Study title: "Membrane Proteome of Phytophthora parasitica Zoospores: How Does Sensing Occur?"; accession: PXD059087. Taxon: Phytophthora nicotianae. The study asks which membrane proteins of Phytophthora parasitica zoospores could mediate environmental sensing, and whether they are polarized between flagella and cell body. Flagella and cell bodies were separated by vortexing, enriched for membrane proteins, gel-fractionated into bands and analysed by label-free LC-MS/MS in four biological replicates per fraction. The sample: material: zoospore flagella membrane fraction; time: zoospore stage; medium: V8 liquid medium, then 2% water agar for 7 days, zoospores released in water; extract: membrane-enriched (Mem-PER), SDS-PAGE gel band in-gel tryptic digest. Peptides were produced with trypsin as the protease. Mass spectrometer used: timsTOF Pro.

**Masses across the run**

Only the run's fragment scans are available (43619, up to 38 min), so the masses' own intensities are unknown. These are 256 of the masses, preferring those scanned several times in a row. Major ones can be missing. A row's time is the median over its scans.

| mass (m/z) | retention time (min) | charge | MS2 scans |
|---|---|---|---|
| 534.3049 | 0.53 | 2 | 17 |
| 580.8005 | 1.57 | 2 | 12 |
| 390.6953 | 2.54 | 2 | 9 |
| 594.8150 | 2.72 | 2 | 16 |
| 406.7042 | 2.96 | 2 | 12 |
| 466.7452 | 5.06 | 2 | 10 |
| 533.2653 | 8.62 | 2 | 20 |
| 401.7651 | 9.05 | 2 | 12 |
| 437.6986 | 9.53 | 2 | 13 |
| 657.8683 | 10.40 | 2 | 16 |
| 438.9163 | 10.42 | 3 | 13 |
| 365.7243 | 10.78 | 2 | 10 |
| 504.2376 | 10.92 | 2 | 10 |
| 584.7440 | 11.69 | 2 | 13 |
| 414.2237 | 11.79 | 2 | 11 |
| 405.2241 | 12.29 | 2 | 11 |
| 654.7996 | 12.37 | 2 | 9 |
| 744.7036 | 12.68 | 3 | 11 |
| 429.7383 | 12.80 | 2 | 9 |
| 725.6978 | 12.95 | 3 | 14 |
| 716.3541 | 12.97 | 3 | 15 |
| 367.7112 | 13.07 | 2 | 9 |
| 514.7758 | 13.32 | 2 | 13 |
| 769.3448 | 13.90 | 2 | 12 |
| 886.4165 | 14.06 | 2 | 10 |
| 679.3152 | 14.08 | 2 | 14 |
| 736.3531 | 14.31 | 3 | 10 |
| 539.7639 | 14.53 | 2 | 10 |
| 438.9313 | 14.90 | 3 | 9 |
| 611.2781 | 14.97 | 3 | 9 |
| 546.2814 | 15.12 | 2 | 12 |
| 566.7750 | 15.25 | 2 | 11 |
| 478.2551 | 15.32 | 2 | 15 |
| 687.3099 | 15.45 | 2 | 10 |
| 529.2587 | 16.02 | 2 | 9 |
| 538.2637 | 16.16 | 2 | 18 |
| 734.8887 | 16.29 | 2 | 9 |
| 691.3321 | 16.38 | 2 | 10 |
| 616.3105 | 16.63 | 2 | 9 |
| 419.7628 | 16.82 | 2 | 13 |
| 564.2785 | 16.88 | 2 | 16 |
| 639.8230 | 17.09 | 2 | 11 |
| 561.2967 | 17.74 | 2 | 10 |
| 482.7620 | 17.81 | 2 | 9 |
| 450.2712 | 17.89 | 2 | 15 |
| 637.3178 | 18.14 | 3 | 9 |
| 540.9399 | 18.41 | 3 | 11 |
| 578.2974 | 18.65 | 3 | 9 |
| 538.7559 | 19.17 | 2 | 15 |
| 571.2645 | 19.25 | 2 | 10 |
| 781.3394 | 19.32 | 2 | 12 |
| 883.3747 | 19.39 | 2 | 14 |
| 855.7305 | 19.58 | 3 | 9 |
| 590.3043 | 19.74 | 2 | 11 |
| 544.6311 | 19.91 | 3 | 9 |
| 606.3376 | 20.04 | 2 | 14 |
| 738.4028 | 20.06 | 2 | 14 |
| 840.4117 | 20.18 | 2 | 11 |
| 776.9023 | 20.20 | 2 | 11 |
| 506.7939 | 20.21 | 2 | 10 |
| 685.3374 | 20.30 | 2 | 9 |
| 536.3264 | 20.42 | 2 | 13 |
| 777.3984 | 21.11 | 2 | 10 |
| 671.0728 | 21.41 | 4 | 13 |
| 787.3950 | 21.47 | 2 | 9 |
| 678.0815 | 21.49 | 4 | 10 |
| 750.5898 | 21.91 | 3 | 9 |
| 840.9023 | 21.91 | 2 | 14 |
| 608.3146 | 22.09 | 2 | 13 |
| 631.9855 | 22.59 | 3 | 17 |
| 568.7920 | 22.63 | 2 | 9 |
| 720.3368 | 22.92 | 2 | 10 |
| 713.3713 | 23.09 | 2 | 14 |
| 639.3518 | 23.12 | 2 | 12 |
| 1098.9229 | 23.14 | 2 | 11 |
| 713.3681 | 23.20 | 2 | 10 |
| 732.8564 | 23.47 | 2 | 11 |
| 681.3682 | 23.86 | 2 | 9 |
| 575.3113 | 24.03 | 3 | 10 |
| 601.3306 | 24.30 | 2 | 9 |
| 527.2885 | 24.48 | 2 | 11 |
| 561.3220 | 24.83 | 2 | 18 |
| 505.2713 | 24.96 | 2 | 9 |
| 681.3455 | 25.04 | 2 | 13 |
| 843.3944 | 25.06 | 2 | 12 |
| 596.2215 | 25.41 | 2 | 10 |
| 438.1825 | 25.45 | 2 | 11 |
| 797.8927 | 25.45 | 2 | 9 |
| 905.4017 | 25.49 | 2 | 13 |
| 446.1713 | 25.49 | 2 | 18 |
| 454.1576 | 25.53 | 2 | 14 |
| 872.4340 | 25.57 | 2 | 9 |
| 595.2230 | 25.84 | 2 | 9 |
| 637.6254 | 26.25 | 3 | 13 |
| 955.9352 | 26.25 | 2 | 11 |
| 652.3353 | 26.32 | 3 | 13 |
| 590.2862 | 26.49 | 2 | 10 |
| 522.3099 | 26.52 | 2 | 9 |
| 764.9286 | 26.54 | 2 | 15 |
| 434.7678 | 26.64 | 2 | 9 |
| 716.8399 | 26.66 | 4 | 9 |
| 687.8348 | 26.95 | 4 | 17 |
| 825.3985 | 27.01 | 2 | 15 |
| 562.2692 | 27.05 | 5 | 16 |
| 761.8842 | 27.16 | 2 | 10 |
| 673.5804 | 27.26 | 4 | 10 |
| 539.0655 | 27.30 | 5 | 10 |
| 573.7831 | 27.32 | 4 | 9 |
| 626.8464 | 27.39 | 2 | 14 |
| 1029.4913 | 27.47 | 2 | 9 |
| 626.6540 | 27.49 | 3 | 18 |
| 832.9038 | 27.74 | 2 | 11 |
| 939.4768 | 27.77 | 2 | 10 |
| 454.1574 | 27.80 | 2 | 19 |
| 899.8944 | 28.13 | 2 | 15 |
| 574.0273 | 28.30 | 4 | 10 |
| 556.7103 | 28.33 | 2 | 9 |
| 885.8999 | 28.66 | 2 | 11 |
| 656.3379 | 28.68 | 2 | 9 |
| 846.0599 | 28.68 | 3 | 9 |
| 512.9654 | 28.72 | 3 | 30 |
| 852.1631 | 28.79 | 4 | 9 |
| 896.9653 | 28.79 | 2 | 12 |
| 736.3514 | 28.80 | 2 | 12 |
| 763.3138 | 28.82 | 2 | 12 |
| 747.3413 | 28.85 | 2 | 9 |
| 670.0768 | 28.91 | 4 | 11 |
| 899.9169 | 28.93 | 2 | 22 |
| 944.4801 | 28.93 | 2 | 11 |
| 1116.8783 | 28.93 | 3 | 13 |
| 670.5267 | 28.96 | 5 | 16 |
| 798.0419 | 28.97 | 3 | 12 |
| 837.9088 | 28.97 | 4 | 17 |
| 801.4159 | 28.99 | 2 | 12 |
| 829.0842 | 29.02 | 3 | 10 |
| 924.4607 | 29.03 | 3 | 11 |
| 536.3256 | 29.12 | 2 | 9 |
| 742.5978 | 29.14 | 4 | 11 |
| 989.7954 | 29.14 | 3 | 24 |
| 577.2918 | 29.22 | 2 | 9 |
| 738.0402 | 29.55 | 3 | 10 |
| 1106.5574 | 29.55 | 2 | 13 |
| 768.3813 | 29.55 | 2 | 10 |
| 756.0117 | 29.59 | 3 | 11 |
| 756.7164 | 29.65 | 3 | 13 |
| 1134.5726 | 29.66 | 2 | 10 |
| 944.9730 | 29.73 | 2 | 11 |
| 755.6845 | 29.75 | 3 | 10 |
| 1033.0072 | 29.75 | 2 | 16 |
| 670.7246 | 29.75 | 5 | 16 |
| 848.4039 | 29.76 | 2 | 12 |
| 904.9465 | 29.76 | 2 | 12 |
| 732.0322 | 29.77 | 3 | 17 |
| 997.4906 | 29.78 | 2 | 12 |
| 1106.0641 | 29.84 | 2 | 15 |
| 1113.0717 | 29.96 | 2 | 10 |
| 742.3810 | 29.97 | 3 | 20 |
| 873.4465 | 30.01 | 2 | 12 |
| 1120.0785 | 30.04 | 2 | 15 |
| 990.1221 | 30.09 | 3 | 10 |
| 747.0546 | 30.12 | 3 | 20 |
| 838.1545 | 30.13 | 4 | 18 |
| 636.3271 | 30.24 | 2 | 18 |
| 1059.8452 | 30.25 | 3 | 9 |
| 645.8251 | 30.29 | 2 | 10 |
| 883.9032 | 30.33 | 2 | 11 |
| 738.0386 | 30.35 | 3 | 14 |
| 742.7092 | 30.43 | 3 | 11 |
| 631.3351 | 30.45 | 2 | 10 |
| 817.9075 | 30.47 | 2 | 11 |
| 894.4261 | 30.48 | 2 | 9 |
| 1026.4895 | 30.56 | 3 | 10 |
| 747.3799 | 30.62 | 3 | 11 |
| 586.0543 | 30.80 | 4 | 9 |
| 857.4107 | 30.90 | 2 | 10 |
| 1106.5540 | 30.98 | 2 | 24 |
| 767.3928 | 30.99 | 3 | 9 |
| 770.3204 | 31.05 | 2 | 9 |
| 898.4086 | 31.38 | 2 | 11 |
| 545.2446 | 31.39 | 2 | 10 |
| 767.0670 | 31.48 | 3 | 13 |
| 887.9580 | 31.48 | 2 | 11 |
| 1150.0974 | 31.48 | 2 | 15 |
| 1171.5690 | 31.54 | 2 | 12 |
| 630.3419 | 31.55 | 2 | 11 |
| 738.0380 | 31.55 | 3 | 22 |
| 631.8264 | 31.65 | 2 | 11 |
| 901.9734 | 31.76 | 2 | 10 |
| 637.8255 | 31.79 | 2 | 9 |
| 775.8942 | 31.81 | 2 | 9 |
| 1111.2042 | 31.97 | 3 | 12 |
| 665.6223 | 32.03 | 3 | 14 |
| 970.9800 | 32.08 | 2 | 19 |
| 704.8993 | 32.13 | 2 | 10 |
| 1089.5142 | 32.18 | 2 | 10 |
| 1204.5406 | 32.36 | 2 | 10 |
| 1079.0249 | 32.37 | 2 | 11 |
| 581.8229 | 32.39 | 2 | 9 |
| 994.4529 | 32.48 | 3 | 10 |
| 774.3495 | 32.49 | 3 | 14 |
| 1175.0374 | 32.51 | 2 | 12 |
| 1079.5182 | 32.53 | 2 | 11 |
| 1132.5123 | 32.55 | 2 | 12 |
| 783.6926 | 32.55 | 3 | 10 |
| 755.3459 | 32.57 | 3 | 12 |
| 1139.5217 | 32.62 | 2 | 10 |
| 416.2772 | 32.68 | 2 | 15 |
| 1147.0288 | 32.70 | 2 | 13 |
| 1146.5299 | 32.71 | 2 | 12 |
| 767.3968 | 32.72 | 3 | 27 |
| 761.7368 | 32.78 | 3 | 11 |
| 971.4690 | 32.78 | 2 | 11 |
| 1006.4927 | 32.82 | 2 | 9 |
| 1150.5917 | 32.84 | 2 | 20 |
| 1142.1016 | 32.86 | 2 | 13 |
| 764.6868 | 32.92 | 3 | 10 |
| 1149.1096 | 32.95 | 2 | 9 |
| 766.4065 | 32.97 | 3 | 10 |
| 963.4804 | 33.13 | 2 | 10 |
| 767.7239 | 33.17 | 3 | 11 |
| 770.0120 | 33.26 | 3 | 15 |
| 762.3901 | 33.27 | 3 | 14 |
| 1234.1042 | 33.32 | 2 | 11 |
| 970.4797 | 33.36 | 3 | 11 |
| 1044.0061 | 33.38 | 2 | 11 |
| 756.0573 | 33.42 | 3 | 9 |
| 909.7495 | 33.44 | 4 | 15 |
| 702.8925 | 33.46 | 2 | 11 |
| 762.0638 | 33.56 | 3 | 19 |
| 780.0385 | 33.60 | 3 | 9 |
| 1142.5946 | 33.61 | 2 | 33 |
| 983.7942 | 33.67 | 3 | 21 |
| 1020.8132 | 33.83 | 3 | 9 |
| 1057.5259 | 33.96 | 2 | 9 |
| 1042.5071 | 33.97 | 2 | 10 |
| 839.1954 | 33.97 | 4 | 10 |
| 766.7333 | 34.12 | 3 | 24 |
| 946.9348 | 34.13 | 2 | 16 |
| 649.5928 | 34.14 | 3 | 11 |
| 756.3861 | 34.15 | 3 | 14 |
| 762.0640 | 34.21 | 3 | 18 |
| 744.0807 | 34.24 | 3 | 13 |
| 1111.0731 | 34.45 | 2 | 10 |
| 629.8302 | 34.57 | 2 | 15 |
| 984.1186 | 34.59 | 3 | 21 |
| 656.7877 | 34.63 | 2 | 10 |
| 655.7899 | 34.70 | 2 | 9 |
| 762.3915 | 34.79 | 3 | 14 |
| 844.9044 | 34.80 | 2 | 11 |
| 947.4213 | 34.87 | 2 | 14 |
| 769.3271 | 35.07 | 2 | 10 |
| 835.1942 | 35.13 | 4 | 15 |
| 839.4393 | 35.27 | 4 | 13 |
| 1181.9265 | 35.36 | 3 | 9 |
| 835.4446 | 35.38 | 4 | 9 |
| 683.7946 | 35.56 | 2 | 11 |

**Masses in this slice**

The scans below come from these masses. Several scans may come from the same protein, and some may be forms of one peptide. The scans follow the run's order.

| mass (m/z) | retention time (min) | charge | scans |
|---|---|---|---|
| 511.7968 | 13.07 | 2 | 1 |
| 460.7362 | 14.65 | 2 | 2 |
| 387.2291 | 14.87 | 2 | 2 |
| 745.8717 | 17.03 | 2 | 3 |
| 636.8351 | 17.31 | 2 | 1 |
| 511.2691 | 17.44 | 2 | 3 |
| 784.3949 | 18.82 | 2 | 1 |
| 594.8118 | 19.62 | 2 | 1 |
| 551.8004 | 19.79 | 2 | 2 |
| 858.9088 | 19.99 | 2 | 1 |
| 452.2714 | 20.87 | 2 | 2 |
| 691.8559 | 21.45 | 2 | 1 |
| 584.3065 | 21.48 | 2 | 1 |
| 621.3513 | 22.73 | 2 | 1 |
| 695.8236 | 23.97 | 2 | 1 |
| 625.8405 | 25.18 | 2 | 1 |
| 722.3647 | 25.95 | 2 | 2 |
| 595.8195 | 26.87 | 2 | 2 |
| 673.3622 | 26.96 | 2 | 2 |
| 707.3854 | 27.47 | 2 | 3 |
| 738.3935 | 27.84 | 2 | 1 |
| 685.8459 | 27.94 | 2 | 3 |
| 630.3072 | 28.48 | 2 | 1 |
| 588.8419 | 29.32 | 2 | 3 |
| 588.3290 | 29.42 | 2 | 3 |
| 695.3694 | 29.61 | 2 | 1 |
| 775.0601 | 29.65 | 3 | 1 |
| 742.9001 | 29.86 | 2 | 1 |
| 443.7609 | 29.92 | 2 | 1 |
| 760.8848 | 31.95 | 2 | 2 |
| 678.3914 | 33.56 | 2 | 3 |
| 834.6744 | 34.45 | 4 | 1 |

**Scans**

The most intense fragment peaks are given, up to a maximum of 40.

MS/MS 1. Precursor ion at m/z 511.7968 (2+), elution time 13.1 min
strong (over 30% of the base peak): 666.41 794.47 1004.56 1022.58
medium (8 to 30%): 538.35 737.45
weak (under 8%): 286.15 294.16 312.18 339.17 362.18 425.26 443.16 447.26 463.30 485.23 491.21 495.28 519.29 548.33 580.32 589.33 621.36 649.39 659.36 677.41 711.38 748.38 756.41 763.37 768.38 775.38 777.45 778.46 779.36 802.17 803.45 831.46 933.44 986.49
ID: EVGAQLLHR 99%
Assignments:
794.47 → y7
666.41 → y5
1022.58 → precursor
538.35 → y4
737.45 → y6
777.45 → y7-NH3
649.39 → y5-NH3
580.32 → b6-H2O
312.18 → y2
425.26 → y3
339.17 → b4-H2O
447.26 → y8^2+
485.23 → b5

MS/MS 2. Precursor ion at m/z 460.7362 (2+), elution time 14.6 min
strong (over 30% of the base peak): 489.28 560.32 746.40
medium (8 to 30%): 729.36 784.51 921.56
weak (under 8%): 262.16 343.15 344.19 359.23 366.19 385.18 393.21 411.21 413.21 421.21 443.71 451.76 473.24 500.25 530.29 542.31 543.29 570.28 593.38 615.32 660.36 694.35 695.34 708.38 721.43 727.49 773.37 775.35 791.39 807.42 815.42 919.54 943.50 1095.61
ID: SSWANLSR 90%
Assignments:
560.32 → y5
746.40 → y6
489.28 → y4
729.36 → y6-NH3
543.29 → y5-NH3
815.42 → y7-H2O
542.31 → y5-H2O

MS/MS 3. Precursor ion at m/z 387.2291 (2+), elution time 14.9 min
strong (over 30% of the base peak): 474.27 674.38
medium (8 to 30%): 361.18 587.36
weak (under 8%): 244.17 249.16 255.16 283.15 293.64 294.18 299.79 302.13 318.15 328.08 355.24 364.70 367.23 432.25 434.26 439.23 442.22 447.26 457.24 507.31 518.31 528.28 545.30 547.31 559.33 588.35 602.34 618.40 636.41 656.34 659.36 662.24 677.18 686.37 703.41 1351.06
ID: VSILEGR 80%
Assignments:
674.38 → y6
474.27 → y4
587.36 → y5
361.18 → y3
294.18 → y5^2+
457.24 → y4-NH3

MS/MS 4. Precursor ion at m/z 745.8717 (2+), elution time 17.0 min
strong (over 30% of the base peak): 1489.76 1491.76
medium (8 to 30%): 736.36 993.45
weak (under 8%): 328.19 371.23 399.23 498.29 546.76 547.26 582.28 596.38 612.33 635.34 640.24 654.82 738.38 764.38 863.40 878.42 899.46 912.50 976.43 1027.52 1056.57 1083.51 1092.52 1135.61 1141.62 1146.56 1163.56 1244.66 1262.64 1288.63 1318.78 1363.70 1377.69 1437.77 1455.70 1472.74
ID: LDVAVDNESTNSVK 99%
Assignments:
993.45 → y9
1092.52 → y10
1163.56 → y11
399.23 → b4
1262.64 → y12
878.42 → y8
498.29 → b5
764.38 → y7
582.28 → y11^2+
976.43 → y9-NH3
328.19 → b3
546.76 → y10^2+
371.23 → a4
635.34 → y6

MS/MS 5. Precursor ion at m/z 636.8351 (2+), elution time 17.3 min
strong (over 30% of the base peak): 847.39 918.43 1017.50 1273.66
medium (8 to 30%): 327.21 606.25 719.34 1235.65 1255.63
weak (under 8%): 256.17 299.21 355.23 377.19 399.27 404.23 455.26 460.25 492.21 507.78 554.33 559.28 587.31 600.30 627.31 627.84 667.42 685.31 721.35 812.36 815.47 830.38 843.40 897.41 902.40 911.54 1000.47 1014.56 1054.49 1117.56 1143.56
ID: VGVVAQLNDSDR 99%
Assignments:
918.43 → y8
847.39 → y7
1017.50 → y9
719.34 → y6
606.25 → y5
627.84 → precursor-H2O^2+
256.17 → b3
492.21 → y4
554.33 → b6
667.42 → b7
830.38 → y7-NH3
1000.47 → y9-NH3
587.31 → y11^2+

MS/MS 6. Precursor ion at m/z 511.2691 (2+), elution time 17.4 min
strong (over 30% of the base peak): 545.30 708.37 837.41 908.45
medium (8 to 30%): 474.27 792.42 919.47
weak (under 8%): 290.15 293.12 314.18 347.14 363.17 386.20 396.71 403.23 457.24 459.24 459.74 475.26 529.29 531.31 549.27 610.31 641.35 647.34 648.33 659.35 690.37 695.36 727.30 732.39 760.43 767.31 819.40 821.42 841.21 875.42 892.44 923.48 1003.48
ID: LAEYAALDR 99%
Assignments:
837.41 → y7
908.45 → y8
708.37 → y6
545.30 → y5
474.27 → y4
403.23 → y3
819.40 → y7-H2O
314.18 → b3
386.20 → y3-NH3
290.15 → y2
690.37 → y6-H2O
457.24 → y4-NH3
732.39 → b7

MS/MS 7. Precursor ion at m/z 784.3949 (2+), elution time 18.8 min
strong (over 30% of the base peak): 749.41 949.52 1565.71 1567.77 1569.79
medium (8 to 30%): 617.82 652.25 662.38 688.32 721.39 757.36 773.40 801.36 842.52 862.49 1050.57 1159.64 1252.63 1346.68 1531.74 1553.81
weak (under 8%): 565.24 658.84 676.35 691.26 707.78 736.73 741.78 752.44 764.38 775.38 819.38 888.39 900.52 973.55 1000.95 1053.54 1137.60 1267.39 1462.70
ID: ESVDSTSISSTEVVK 99%
Assignments:
1567.77 → precursor
749.41 → y7
949.52 → y9
862.49 → y8
801.36 → b8-H2O
662.38 → y6
1252.63 → y12
617.82 → y12-H2O^2+
1050.57 → y10
775.38 → precursor-H2O^2+
819.38 → b8
1137.60 → y11
676.35 → y13^2+
888.39 → b9-H2O

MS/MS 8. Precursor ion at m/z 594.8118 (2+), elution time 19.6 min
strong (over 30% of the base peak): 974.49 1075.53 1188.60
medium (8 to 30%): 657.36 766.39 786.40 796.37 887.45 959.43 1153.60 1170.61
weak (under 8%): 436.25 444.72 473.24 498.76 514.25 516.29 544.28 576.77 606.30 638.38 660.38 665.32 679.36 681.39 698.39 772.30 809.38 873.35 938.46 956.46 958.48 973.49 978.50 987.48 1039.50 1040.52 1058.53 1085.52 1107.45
ID: LTSTELAYYK 99%
Assignments:
974.49 → y8
1075.53 → y9
786.40 → y6
887.45 → y7
657.36 → y5
544.28 → y4
956.46 → y8-H2O
514.25 → b5-H2O
473.24 → y3

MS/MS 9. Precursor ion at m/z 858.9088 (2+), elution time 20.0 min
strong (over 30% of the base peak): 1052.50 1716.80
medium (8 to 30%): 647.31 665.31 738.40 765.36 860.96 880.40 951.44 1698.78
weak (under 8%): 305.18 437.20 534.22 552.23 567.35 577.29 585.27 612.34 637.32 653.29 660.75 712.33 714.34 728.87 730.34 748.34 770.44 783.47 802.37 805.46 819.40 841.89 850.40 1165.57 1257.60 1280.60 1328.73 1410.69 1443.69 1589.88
ID: TSTFDLTADSTSNASAK 99%
Assignments:
1716.80 → precursor
1052.50 → y11
951.44 → y10
880.40 → y9
765.36 → y8
665.31 → b6
647.31 → b6-H2O
1165.57 → y12
1280.60 → y13
577.29 → y6
850.40 → precursor-NH3^2+
552.23 → b5
748.34 → b7-H2O
819.40 → b8-H2O
714.34 → y14^2+
305.18 → y3
637.32 → a6
534.22 → b5-H2O
437.20 → b4

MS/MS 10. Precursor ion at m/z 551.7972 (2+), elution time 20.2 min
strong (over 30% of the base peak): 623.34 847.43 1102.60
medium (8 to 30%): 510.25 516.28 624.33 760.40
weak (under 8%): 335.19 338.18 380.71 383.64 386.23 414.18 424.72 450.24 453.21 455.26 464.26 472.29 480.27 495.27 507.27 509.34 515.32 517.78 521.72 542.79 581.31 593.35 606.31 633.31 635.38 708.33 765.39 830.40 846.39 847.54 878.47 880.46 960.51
ID: AALSHIGFMR 99%
Assignments:
1102.60 → precursor
623.34 → y5
847.43 → y7
510.25 → y4
760.40 → y6
516.28 → y9^2+
380.71 → y6^2+
960.51 → y8
507.27 → y9-H2O^2+
593.35 → b6
830.40 → y7-NH3
606.31 → y5-NH3
542.79 → precursor-H2O^2+

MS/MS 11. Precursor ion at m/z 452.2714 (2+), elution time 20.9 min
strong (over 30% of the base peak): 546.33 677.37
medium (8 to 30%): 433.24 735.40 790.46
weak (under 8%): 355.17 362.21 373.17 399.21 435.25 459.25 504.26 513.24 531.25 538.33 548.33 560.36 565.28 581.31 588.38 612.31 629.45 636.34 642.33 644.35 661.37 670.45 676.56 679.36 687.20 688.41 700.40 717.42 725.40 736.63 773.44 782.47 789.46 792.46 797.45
ID: LLMLAQSK 99%
Assignments:
677.37 → y6
546.33 → y5
790.46 → y7
433.24 → y4
362.21 → y3

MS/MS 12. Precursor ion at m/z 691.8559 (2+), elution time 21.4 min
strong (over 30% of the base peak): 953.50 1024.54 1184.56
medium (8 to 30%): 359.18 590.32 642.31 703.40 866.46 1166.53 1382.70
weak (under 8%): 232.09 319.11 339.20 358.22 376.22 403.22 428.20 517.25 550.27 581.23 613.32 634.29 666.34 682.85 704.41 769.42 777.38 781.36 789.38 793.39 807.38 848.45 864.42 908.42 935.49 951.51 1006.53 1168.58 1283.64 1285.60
ID: VVC[Carbamidomethyl]ASYLDVQTK 99%
Assignments:
1184.56 → y10
953.50 → y8
1024.54 → y9
1166.53 → y10-H2O
866.46 → y7
703.40 → y6
1382.70 → precursor
590.32 → y5
642.31 → y11^2+
359.18 → b3
319.11 → internal C[Carbamidomethyl]AS
1006.53 → y9-H2O
376.22 → y3
682.85 → precursor-H2O^2+
517.25 → b5
1283.64 → y11
793.39 → b7
908.42 → b8
848.45 → y7-H2O
935.49 → y8-H2O

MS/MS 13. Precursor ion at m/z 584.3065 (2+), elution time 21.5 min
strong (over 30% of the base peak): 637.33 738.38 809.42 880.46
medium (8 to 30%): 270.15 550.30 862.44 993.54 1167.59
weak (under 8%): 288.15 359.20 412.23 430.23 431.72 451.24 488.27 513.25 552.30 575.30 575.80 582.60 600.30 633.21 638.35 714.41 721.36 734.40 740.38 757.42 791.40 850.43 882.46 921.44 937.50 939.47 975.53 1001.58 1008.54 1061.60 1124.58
ID: SSLAATSVEFR 99%
Assignments:
809.42 → y7
880.46 → y8
738.38 → y6
637.33 → y5
993.54 → y9
862.44 → y8-H2O
270.15 → b3-H2O
550.30 → y4
791.40 → y7-H2O
721.36 → y6-NH3
359.20 → b4
430.23 → b5
575.30 → precursor-H2O^2+
288.15 → b3
488.27 → y9-H2O^2+
600.30 → b7-H2O
431.72 → y8-H2O^2+
975.53 → y9-H2O

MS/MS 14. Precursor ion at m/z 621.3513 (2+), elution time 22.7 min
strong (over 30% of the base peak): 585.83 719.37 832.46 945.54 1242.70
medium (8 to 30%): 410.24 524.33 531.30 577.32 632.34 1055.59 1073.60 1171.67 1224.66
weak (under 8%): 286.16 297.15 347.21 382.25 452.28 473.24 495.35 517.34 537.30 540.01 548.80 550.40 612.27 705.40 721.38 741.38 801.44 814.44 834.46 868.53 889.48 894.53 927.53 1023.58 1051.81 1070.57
ID: APQLLSTVEQR 99%
Assignments:
832.46 → y7
719.37 → y6
945.54 → y8
585.83 → y10^2+
632.34 → y5
1073.60 → y9
1055.59 → y9-H2O
577.32 → y10-NH3^2+
410.24 → b4
297.15 → b3
537.30 → y9^2+
814.44 → y7-H2O
927.53 → y8-H2O

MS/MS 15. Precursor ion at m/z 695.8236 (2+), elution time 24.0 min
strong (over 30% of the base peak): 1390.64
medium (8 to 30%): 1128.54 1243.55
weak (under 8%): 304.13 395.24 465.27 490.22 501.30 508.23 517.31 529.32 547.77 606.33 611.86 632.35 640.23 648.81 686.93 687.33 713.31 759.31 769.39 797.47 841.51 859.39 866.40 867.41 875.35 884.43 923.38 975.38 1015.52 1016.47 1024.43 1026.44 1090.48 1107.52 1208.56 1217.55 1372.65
ID: FDLMDHDTLQR 99%
Assignments:
1390.64 → precursor
1128.54 → y9
769.39 → y6
884.43 → y7
517.31 → y4
866.40 → y7-H2O
508.23 → y8^2+
759.31 → b6
975.38 → b8

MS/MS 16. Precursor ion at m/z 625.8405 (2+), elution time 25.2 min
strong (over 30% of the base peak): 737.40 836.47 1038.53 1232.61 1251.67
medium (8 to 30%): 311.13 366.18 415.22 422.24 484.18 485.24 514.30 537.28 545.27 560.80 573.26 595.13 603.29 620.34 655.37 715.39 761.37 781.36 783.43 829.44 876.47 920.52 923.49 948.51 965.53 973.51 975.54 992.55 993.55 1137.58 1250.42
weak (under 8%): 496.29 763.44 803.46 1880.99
ID: IVDSVLSAYQR 99%
Assignments:
737.40 → y6
1038.53 → y9
836.47 → y7
415.22 → b4
923.49 → y8
1137.58 → y10
537.28 → y4
948.51 → b9

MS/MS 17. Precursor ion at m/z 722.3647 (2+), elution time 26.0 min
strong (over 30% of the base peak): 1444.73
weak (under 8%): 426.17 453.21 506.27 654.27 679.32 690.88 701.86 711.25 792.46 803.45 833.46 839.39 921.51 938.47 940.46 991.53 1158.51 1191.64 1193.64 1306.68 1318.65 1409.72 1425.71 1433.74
ID: HDSLGTVEVPFSR 90%
Assignments:
833.46 → y7
1306.68 → y12
453.21 → b4
1191.64 → y11
991.53 → y9
938.47 → b9
506.27 → y4
839.39 → b8

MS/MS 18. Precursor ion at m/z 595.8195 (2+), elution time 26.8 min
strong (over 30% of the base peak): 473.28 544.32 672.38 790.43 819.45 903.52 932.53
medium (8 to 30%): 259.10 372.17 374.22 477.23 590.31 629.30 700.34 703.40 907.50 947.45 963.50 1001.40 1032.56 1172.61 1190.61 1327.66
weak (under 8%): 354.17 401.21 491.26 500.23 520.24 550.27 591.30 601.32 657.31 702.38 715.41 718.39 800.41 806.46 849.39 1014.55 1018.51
ID: EELFQAVAAGR 90%
Assignments:
544.32 → y6
819.45 → y8
672.38 → y7
473.28 → y5
932.53 → y9
374.22 → y4
700.34 → b6-H2O
372.17 → b3
259.10 → b2
354.17 → b3-H2O

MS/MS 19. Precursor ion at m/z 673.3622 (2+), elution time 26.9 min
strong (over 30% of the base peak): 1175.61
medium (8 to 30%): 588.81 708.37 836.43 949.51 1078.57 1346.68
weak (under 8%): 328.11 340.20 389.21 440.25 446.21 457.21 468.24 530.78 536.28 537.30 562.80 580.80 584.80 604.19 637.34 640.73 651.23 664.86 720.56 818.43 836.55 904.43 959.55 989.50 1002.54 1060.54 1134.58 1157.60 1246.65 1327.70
ID: VAPELQATFVDR 99%
Assignments:
1175.61 → y10
836.43 → y7
949.51 → y8
708.37 → y6
1078.57 → y9
1246.65 → y11
1157.60 → y10-H2O
637.34 → y5
536.28 → y4
1060.54 → y9-H2O
530.78 → y9-H2O^2+
664.86 → precursor-NH3^2+
468.24 → internal PELQ
389.21 → y3

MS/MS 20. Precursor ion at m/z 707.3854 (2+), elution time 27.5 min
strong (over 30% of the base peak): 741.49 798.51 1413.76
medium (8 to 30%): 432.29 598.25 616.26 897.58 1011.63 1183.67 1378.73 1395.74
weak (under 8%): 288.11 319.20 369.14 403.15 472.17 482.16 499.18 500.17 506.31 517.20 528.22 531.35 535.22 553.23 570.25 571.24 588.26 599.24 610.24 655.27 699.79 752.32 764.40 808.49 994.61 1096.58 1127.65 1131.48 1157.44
ID: ETGDNVGPLVLTAK 99%
Assignments:
798.51 → y8
1413.76 → precursor
741.49 → y7
598.25 → b6-H2O
432.29 → y4
897.58 → y9
616.26 → b6
1183.67 → y12
1011.63 → y10
499.18 → b5-H2O
655.27 → b7-H2O
517.20 → b5
319.20 → y3
588.26 → a6
531.35 → y5
500.17 → b5-NH3
506.31 → y10^2+
752.32 → b8-H2O
403.15 → b4
994.61 → y10-NH3

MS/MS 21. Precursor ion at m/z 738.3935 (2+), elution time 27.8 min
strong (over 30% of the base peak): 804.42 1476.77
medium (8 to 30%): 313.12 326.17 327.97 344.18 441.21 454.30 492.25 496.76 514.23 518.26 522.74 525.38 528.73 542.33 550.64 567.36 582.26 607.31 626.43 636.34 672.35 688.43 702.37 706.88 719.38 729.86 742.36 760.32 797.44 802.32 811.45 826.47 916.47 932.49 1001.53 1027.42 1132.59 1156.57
ID: LETLSQDFPVQAK 90%
Assignments:
804.42 → y7
344.18 → b3
542.33 → y5
672.35 → b6
1132.59 → y10
326.17 → b3-H2O

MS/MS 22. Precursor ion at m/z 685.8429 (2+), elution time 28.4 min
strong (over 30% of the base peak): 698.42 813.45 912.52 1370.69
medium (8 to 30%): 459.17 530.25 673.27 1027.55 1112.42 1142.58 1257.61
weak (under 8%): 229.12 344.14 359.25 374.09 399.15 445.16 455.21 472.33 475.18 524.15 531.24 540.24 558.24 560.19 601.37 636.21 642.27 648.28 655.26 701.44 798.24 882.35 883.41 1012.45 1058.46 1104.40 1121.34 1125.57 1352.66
ID: LDDDVDPELIAR 99%
Assignments:
698.42 → y6
813.45 → y7
1370.69 → precursor
912.52 → y8
673.27 → b6
459.17 → b4
1142.58 → y10
530.25 → a5
1027.55 → y9
1257.61 → y11
445.16 → internal DDDV
472.33 → y4
601.37 → y5
558.24 → b5
344.14 → b3
229.12 → b2
1012.45 → b9
359.25 → y3
655.26 → b6-H2O
455.21 → internal DPEL
540.24 → b5-H2O

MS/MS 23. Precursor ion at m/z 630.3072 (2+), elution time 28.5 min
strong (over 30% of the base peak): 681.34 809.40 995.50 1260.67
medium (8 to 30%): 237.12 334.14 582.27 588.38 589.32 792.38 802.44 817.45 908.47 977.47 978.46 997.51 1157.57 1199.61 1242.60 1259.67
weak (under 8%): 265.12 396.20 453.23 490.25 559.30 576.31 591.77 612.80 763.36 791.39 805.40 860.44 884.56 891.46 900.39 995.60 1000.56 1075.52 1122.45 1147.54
ID: TYSVQVEMFR 99%
Assignments:
995.50 → y8
809.40 → y6
681.34 → y5
582.27 → y4
908.47 → y7
237.12 → a2
334.14 → b3-H2O
792.38 → y6-NH3
453.23 → y3
265.12 → b2
791.39 → y6-H2O
396.20 → y6-H2O^2+

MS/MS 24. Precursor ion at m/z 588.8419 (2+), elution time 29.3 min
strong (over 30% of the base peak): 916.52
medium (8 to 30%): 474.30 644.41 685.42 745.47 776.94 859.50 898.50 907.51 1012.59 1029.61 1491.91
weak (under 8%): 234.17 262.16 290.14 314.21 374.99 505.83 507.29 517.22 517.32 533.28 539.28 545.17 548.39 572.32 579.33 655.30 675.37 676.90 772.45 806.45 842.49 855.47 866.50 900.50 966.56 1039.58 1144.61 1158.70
ID: FLGNTGLLVSR 99%
Assignments:
916.52 → y9
644.41 → y6
745.47 → y7
898.50 → b9-NH3
859.50 → y8
1029.61 → y10
1012.59 → y10-NH3
474.30 → y4
842.49 → y8-NH3
533.28 → b5

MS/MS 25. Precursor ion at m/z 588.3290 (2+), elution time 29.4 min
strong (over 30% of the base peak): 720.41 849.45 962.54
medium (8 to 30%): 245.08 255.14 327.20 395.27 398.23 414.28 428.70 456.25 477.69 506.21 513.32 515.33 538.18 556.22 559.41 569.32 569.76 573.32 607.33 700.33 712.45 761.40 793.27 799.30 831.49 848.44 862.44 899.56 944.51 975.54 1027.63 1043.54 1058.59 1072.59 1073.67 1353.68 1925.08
ID: NVLELM[Oxidation]LATR 90%
Assignments:
962.54 → y8
849.45 → y7
720.41 → y6
456.25 → b4
327.20 → b3

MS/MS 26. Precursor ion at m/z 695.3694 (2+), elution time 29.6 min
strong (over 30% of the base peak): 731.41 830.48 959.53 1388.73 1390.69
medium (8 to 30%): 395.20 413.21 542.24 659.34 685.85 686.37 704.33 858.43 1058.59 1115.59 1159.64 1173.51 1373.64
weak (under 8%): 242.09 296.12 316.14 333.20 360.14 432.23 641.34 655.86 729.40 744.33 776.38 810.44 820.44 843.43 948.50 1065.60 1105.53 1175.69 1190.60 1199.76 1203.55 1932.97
ID: ETTVEVPTVTWK 99%
Assignments:
731.41 → y6
959.53 → y8
830.48 → y7
1058.59 → y9
686.37 → precursor-H2O^2+
413.21 → b4-H2O
542.24 → b5-H2O
1159.64 → y10
659.34 → b6
333.20 → y2

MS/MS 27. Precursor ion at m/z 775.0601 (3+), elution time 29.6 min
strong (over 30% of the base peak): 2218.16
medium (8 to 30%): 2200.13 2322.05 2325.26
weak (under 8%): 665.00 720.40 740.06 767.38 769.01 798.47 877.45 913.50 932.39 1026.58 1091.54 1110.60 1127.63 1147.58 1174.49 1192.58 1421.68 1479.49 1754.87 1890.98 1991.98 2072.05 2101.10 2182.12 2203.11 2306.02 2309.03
ID: no peptide assigned

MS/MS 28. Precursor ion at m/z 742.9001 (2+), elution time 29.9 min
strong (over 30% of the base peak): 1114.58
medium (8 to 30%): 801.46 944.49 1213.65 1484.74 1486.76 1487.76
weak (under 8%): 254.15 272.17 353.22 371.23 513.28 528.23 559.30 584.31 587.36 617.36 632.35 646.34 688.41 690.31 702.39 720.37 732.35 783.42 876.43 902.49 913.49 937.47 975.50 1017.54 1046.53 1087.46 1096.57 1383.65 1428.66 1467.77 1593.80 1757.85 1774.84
ID: GITVPDTVDPTTLR 99%
Assignments:
1114.58 → y10
1213.65 → y11
801.46 → y7
353.22 → b4-H2O
272.17 → b3
587.36 → y5
702.39 → y6
254.15 → b3-H2O
528.23 → internal PDTVD
1017.54 → y9
902.49 → y8
371.23 → b4
783.42 → b8
1096.57 → b11

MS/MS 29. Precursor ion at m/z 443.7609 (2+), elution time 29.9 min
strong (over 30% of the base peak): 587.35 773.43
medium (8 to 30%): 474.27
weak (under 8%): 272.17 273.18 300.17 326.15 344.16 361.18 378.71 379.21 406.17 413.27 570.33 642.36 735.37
ID: IWLIGER 99%
Assignments:
587.35 → y5
773.43 → y6
474.27 → y4
361.18 → y3
300.17 → b2
378.71 → y6-NH3^2+
344.16 → y3-NH3
570.33 → y5-NH3

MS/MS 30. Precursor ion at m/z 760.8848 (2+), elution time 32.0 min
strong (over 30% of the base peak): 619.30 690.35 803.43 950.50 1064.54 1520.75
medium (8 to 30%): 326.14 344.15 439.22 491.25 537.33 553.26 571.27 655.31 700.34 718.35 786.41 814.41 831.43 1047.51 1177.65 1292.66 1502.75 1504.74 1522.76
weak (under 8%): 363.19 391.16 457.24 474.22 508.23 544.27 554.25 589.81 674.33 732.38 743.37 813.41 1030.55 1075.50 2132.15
ID: EVDLNFLAQQTDK 99%
Assignments:
690.35 → y6
1064.54 → y9
950.50 → y8
803.43 → y7
619.30 → y5
1292.66 → y11
700.34 → b6-H2O
718.35 → b6
344.15 → b3
814.41 → b7-NH3
786.41 → y7-NH3
491.25 → y4
571.27 → b5
1047.51 → y9-NH3
553.26 → b5-H2O
831.43 → b7
439.22 → b4-H2O
474.22 → y4-NH3
363.19 → y3
457.24 → b4
813.41 → b7-H2O
554.25 → b5-NH3

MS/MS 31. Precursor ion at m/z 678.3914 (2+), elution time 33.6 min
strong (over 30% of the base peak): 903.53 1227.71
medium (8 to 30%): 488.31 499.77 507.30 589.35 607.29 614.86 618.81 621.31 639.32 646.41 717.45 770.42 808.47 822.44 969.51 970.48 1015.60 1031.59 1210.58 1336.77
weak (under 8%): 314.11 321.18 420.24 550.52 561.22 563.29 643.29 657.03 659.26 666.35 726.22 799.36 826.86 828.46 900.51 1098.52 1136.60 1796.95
ID: GAPVQWALLVSSK 99%
Assignments:
1227.71 → y11
903.53 → y8
717.45 → y7
507.30 → y9-H2O^2+
1031.59 → y9
646.41 → y6
639.32 → b6
321.18 → y3

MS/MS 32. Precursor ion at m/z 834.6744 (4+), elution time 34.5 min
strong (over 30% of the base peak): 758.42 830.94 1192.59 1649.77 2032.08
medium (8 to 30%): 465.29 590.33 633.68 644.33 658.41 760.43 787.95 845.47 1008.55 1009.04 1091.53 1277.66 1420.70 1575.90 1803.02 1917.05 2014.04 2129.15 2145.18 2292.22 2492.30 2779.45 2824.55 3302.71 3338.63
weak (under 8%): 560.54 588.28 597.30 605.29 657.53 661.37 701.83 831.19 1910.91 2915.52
ID: no peptide assigned

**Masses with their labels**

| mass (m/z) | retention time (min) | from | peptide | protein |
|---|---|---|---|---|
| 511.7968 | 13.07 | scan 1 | EVGAQLLHR | UDP-glucose:glycoprotein glucosyltransferase (W2MIB0) |
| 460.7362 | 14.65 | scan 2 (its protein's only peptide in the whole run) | SSWANLSR | Hexose transporter 1 (W2FYX0) (rests on one peptide) |
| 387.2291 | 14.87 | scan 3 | VSILEGR (uncertain) | Uncharacterized protein (W2MT33), if the peptide is right |
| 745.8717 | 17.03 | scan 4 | LDVAVDNESTNSVK | Uncharacterized protein (W2MT33) |
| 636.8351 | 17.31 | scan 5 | VGVVAQLNDSDR | UDP-glucose:glycoprotein glucosyltransferase (W2MIB0) |
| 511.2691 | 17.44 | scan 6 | LAEYAALDR | Uncharacterized protein (W2MT33) |
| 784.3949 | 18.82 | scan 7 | ESVDSTSISSTEVVK | Uncharacterized protein (W2MT33) |
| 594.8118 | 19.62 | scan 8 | LTSTELAYYK | Uncharacterized protein (W2MT33) |
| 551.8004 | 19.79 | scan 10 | AALSHIGFMR | UDP-glucose:glycoprotein glucosyltransferase (W2MIB0) |
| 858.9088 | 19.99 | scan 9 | TSTFDLTADSTSNASAK | Uncharacterized protein (W2MT33) |
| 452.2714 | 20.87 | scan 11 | LLMLAQSK | UDP-glucose:glycoprotein glucosyltransferase (W2MIB0) |
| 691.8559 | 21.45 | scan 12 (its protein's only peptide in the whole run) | VVC[Carbamidomethyl]ASYLDVQTK | J domain-containing protein (W2M5F8) (rests on one peptide) |
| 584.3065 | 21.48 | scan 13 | SSLAATSVEFR | UDP-glucose:glycoprotein glucosyltransferase (W2MIB0) |
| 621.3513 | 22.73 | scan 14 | APQLLSTVEQR | Uncharacterized protein (W2MT33) |
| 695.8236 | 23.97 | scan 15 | FDLMDHDTLQR | a variant or close relative of Uncharacterized protein (W2MT33) |
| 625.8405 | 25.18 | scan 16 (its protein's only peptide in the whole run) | IVDSVLSAYQR | WD repeat protein 35 (A0A0W8CS51) (rests on one peptide) |
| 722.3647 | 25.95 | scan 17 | HDSLGTVEVPFSR | Uncharacterized protein (W2MT33) |
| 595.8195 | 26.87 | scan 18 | EELFQAVAAGR | Uncharacterized protein (W2MT33) |
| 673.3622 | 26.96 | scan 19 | VAPELQATFVDR | Uncharacterized protein (W2MT33) |
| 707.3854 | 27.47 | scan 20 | ETGDNVGPLVLTAK | Iron-binding zinc finger CDGSH type domain-containing protein (W2L9W8) |
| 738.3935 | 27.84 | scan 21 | LETLSQDFPVQAK | UDP-glucose:glycoprotein glucosyltransferase (W2MIB0) |
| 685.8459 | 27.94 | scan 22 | LDDDVDPELIAR | Cell division control protein 48 (W2I822) |
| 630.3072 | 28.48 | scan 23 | TYSVQVEMFR | UDP-glucose:glycoprotein glucosyltransferase (W2MIB0) |
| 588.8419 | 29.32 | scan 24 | FLGNTGLLVSR | K+ channel protein (A0A0W8BZ46) |
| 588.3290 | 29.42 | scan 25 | NVLELM[Oxidation]LATR | UDP-glucose:glycoprotein glucosyltransferase (W2MIB0) |
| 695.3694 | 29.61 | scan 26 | ETTVEVPTVTWK | Cell division control protein 48 (W2I822) |
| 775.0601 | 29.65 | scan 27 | unassigned | - |
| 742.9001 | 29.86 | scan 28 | GITVPDTVDPTTLR | Uncharacterized protein (W2MT33) |
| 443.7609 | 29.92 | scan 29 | IWLIGER | Uncharacterized protein (W2MT33) |
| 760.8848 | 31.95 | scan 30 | EVDLNFLAQQTDK | Cell division control protein 48 (W2I822) |
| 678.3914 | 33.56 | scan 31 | GAPVQWALLVSSK | UDP-glucose:glycoprotein glucosyltransferase (W2MIB0) |
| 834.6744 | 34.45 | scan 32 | unassigned | - |

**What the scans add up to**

- Scans 1, 5, 10, 11, 13, 21, 23, 25 and 31: 9 peptides of UDP-glucose:glycoprotein glucosyltransferase (L914_17161, W2MIB0). These scans cover residues 100-119, 362-374, 532-541, 544-556, 591-598, 851-862, 1132-1142 and 1224-1232 of its 1657 residues.
- Scans 4, 6, 7, 8, 9, 14, 15, 17, 18, 19, 28 and 29: 12 peptides of Uncharacterized protein (L914_15106, W2MT33) or of its close relatives. Scan 3 may belong here too.
- Scans 22, 26 and 30: 3 peptides of Cell division control protein 48 (AM587_10011467, W2I822). These scans cover residues 385-396, 461-472 and 664-676 of its 804 residues.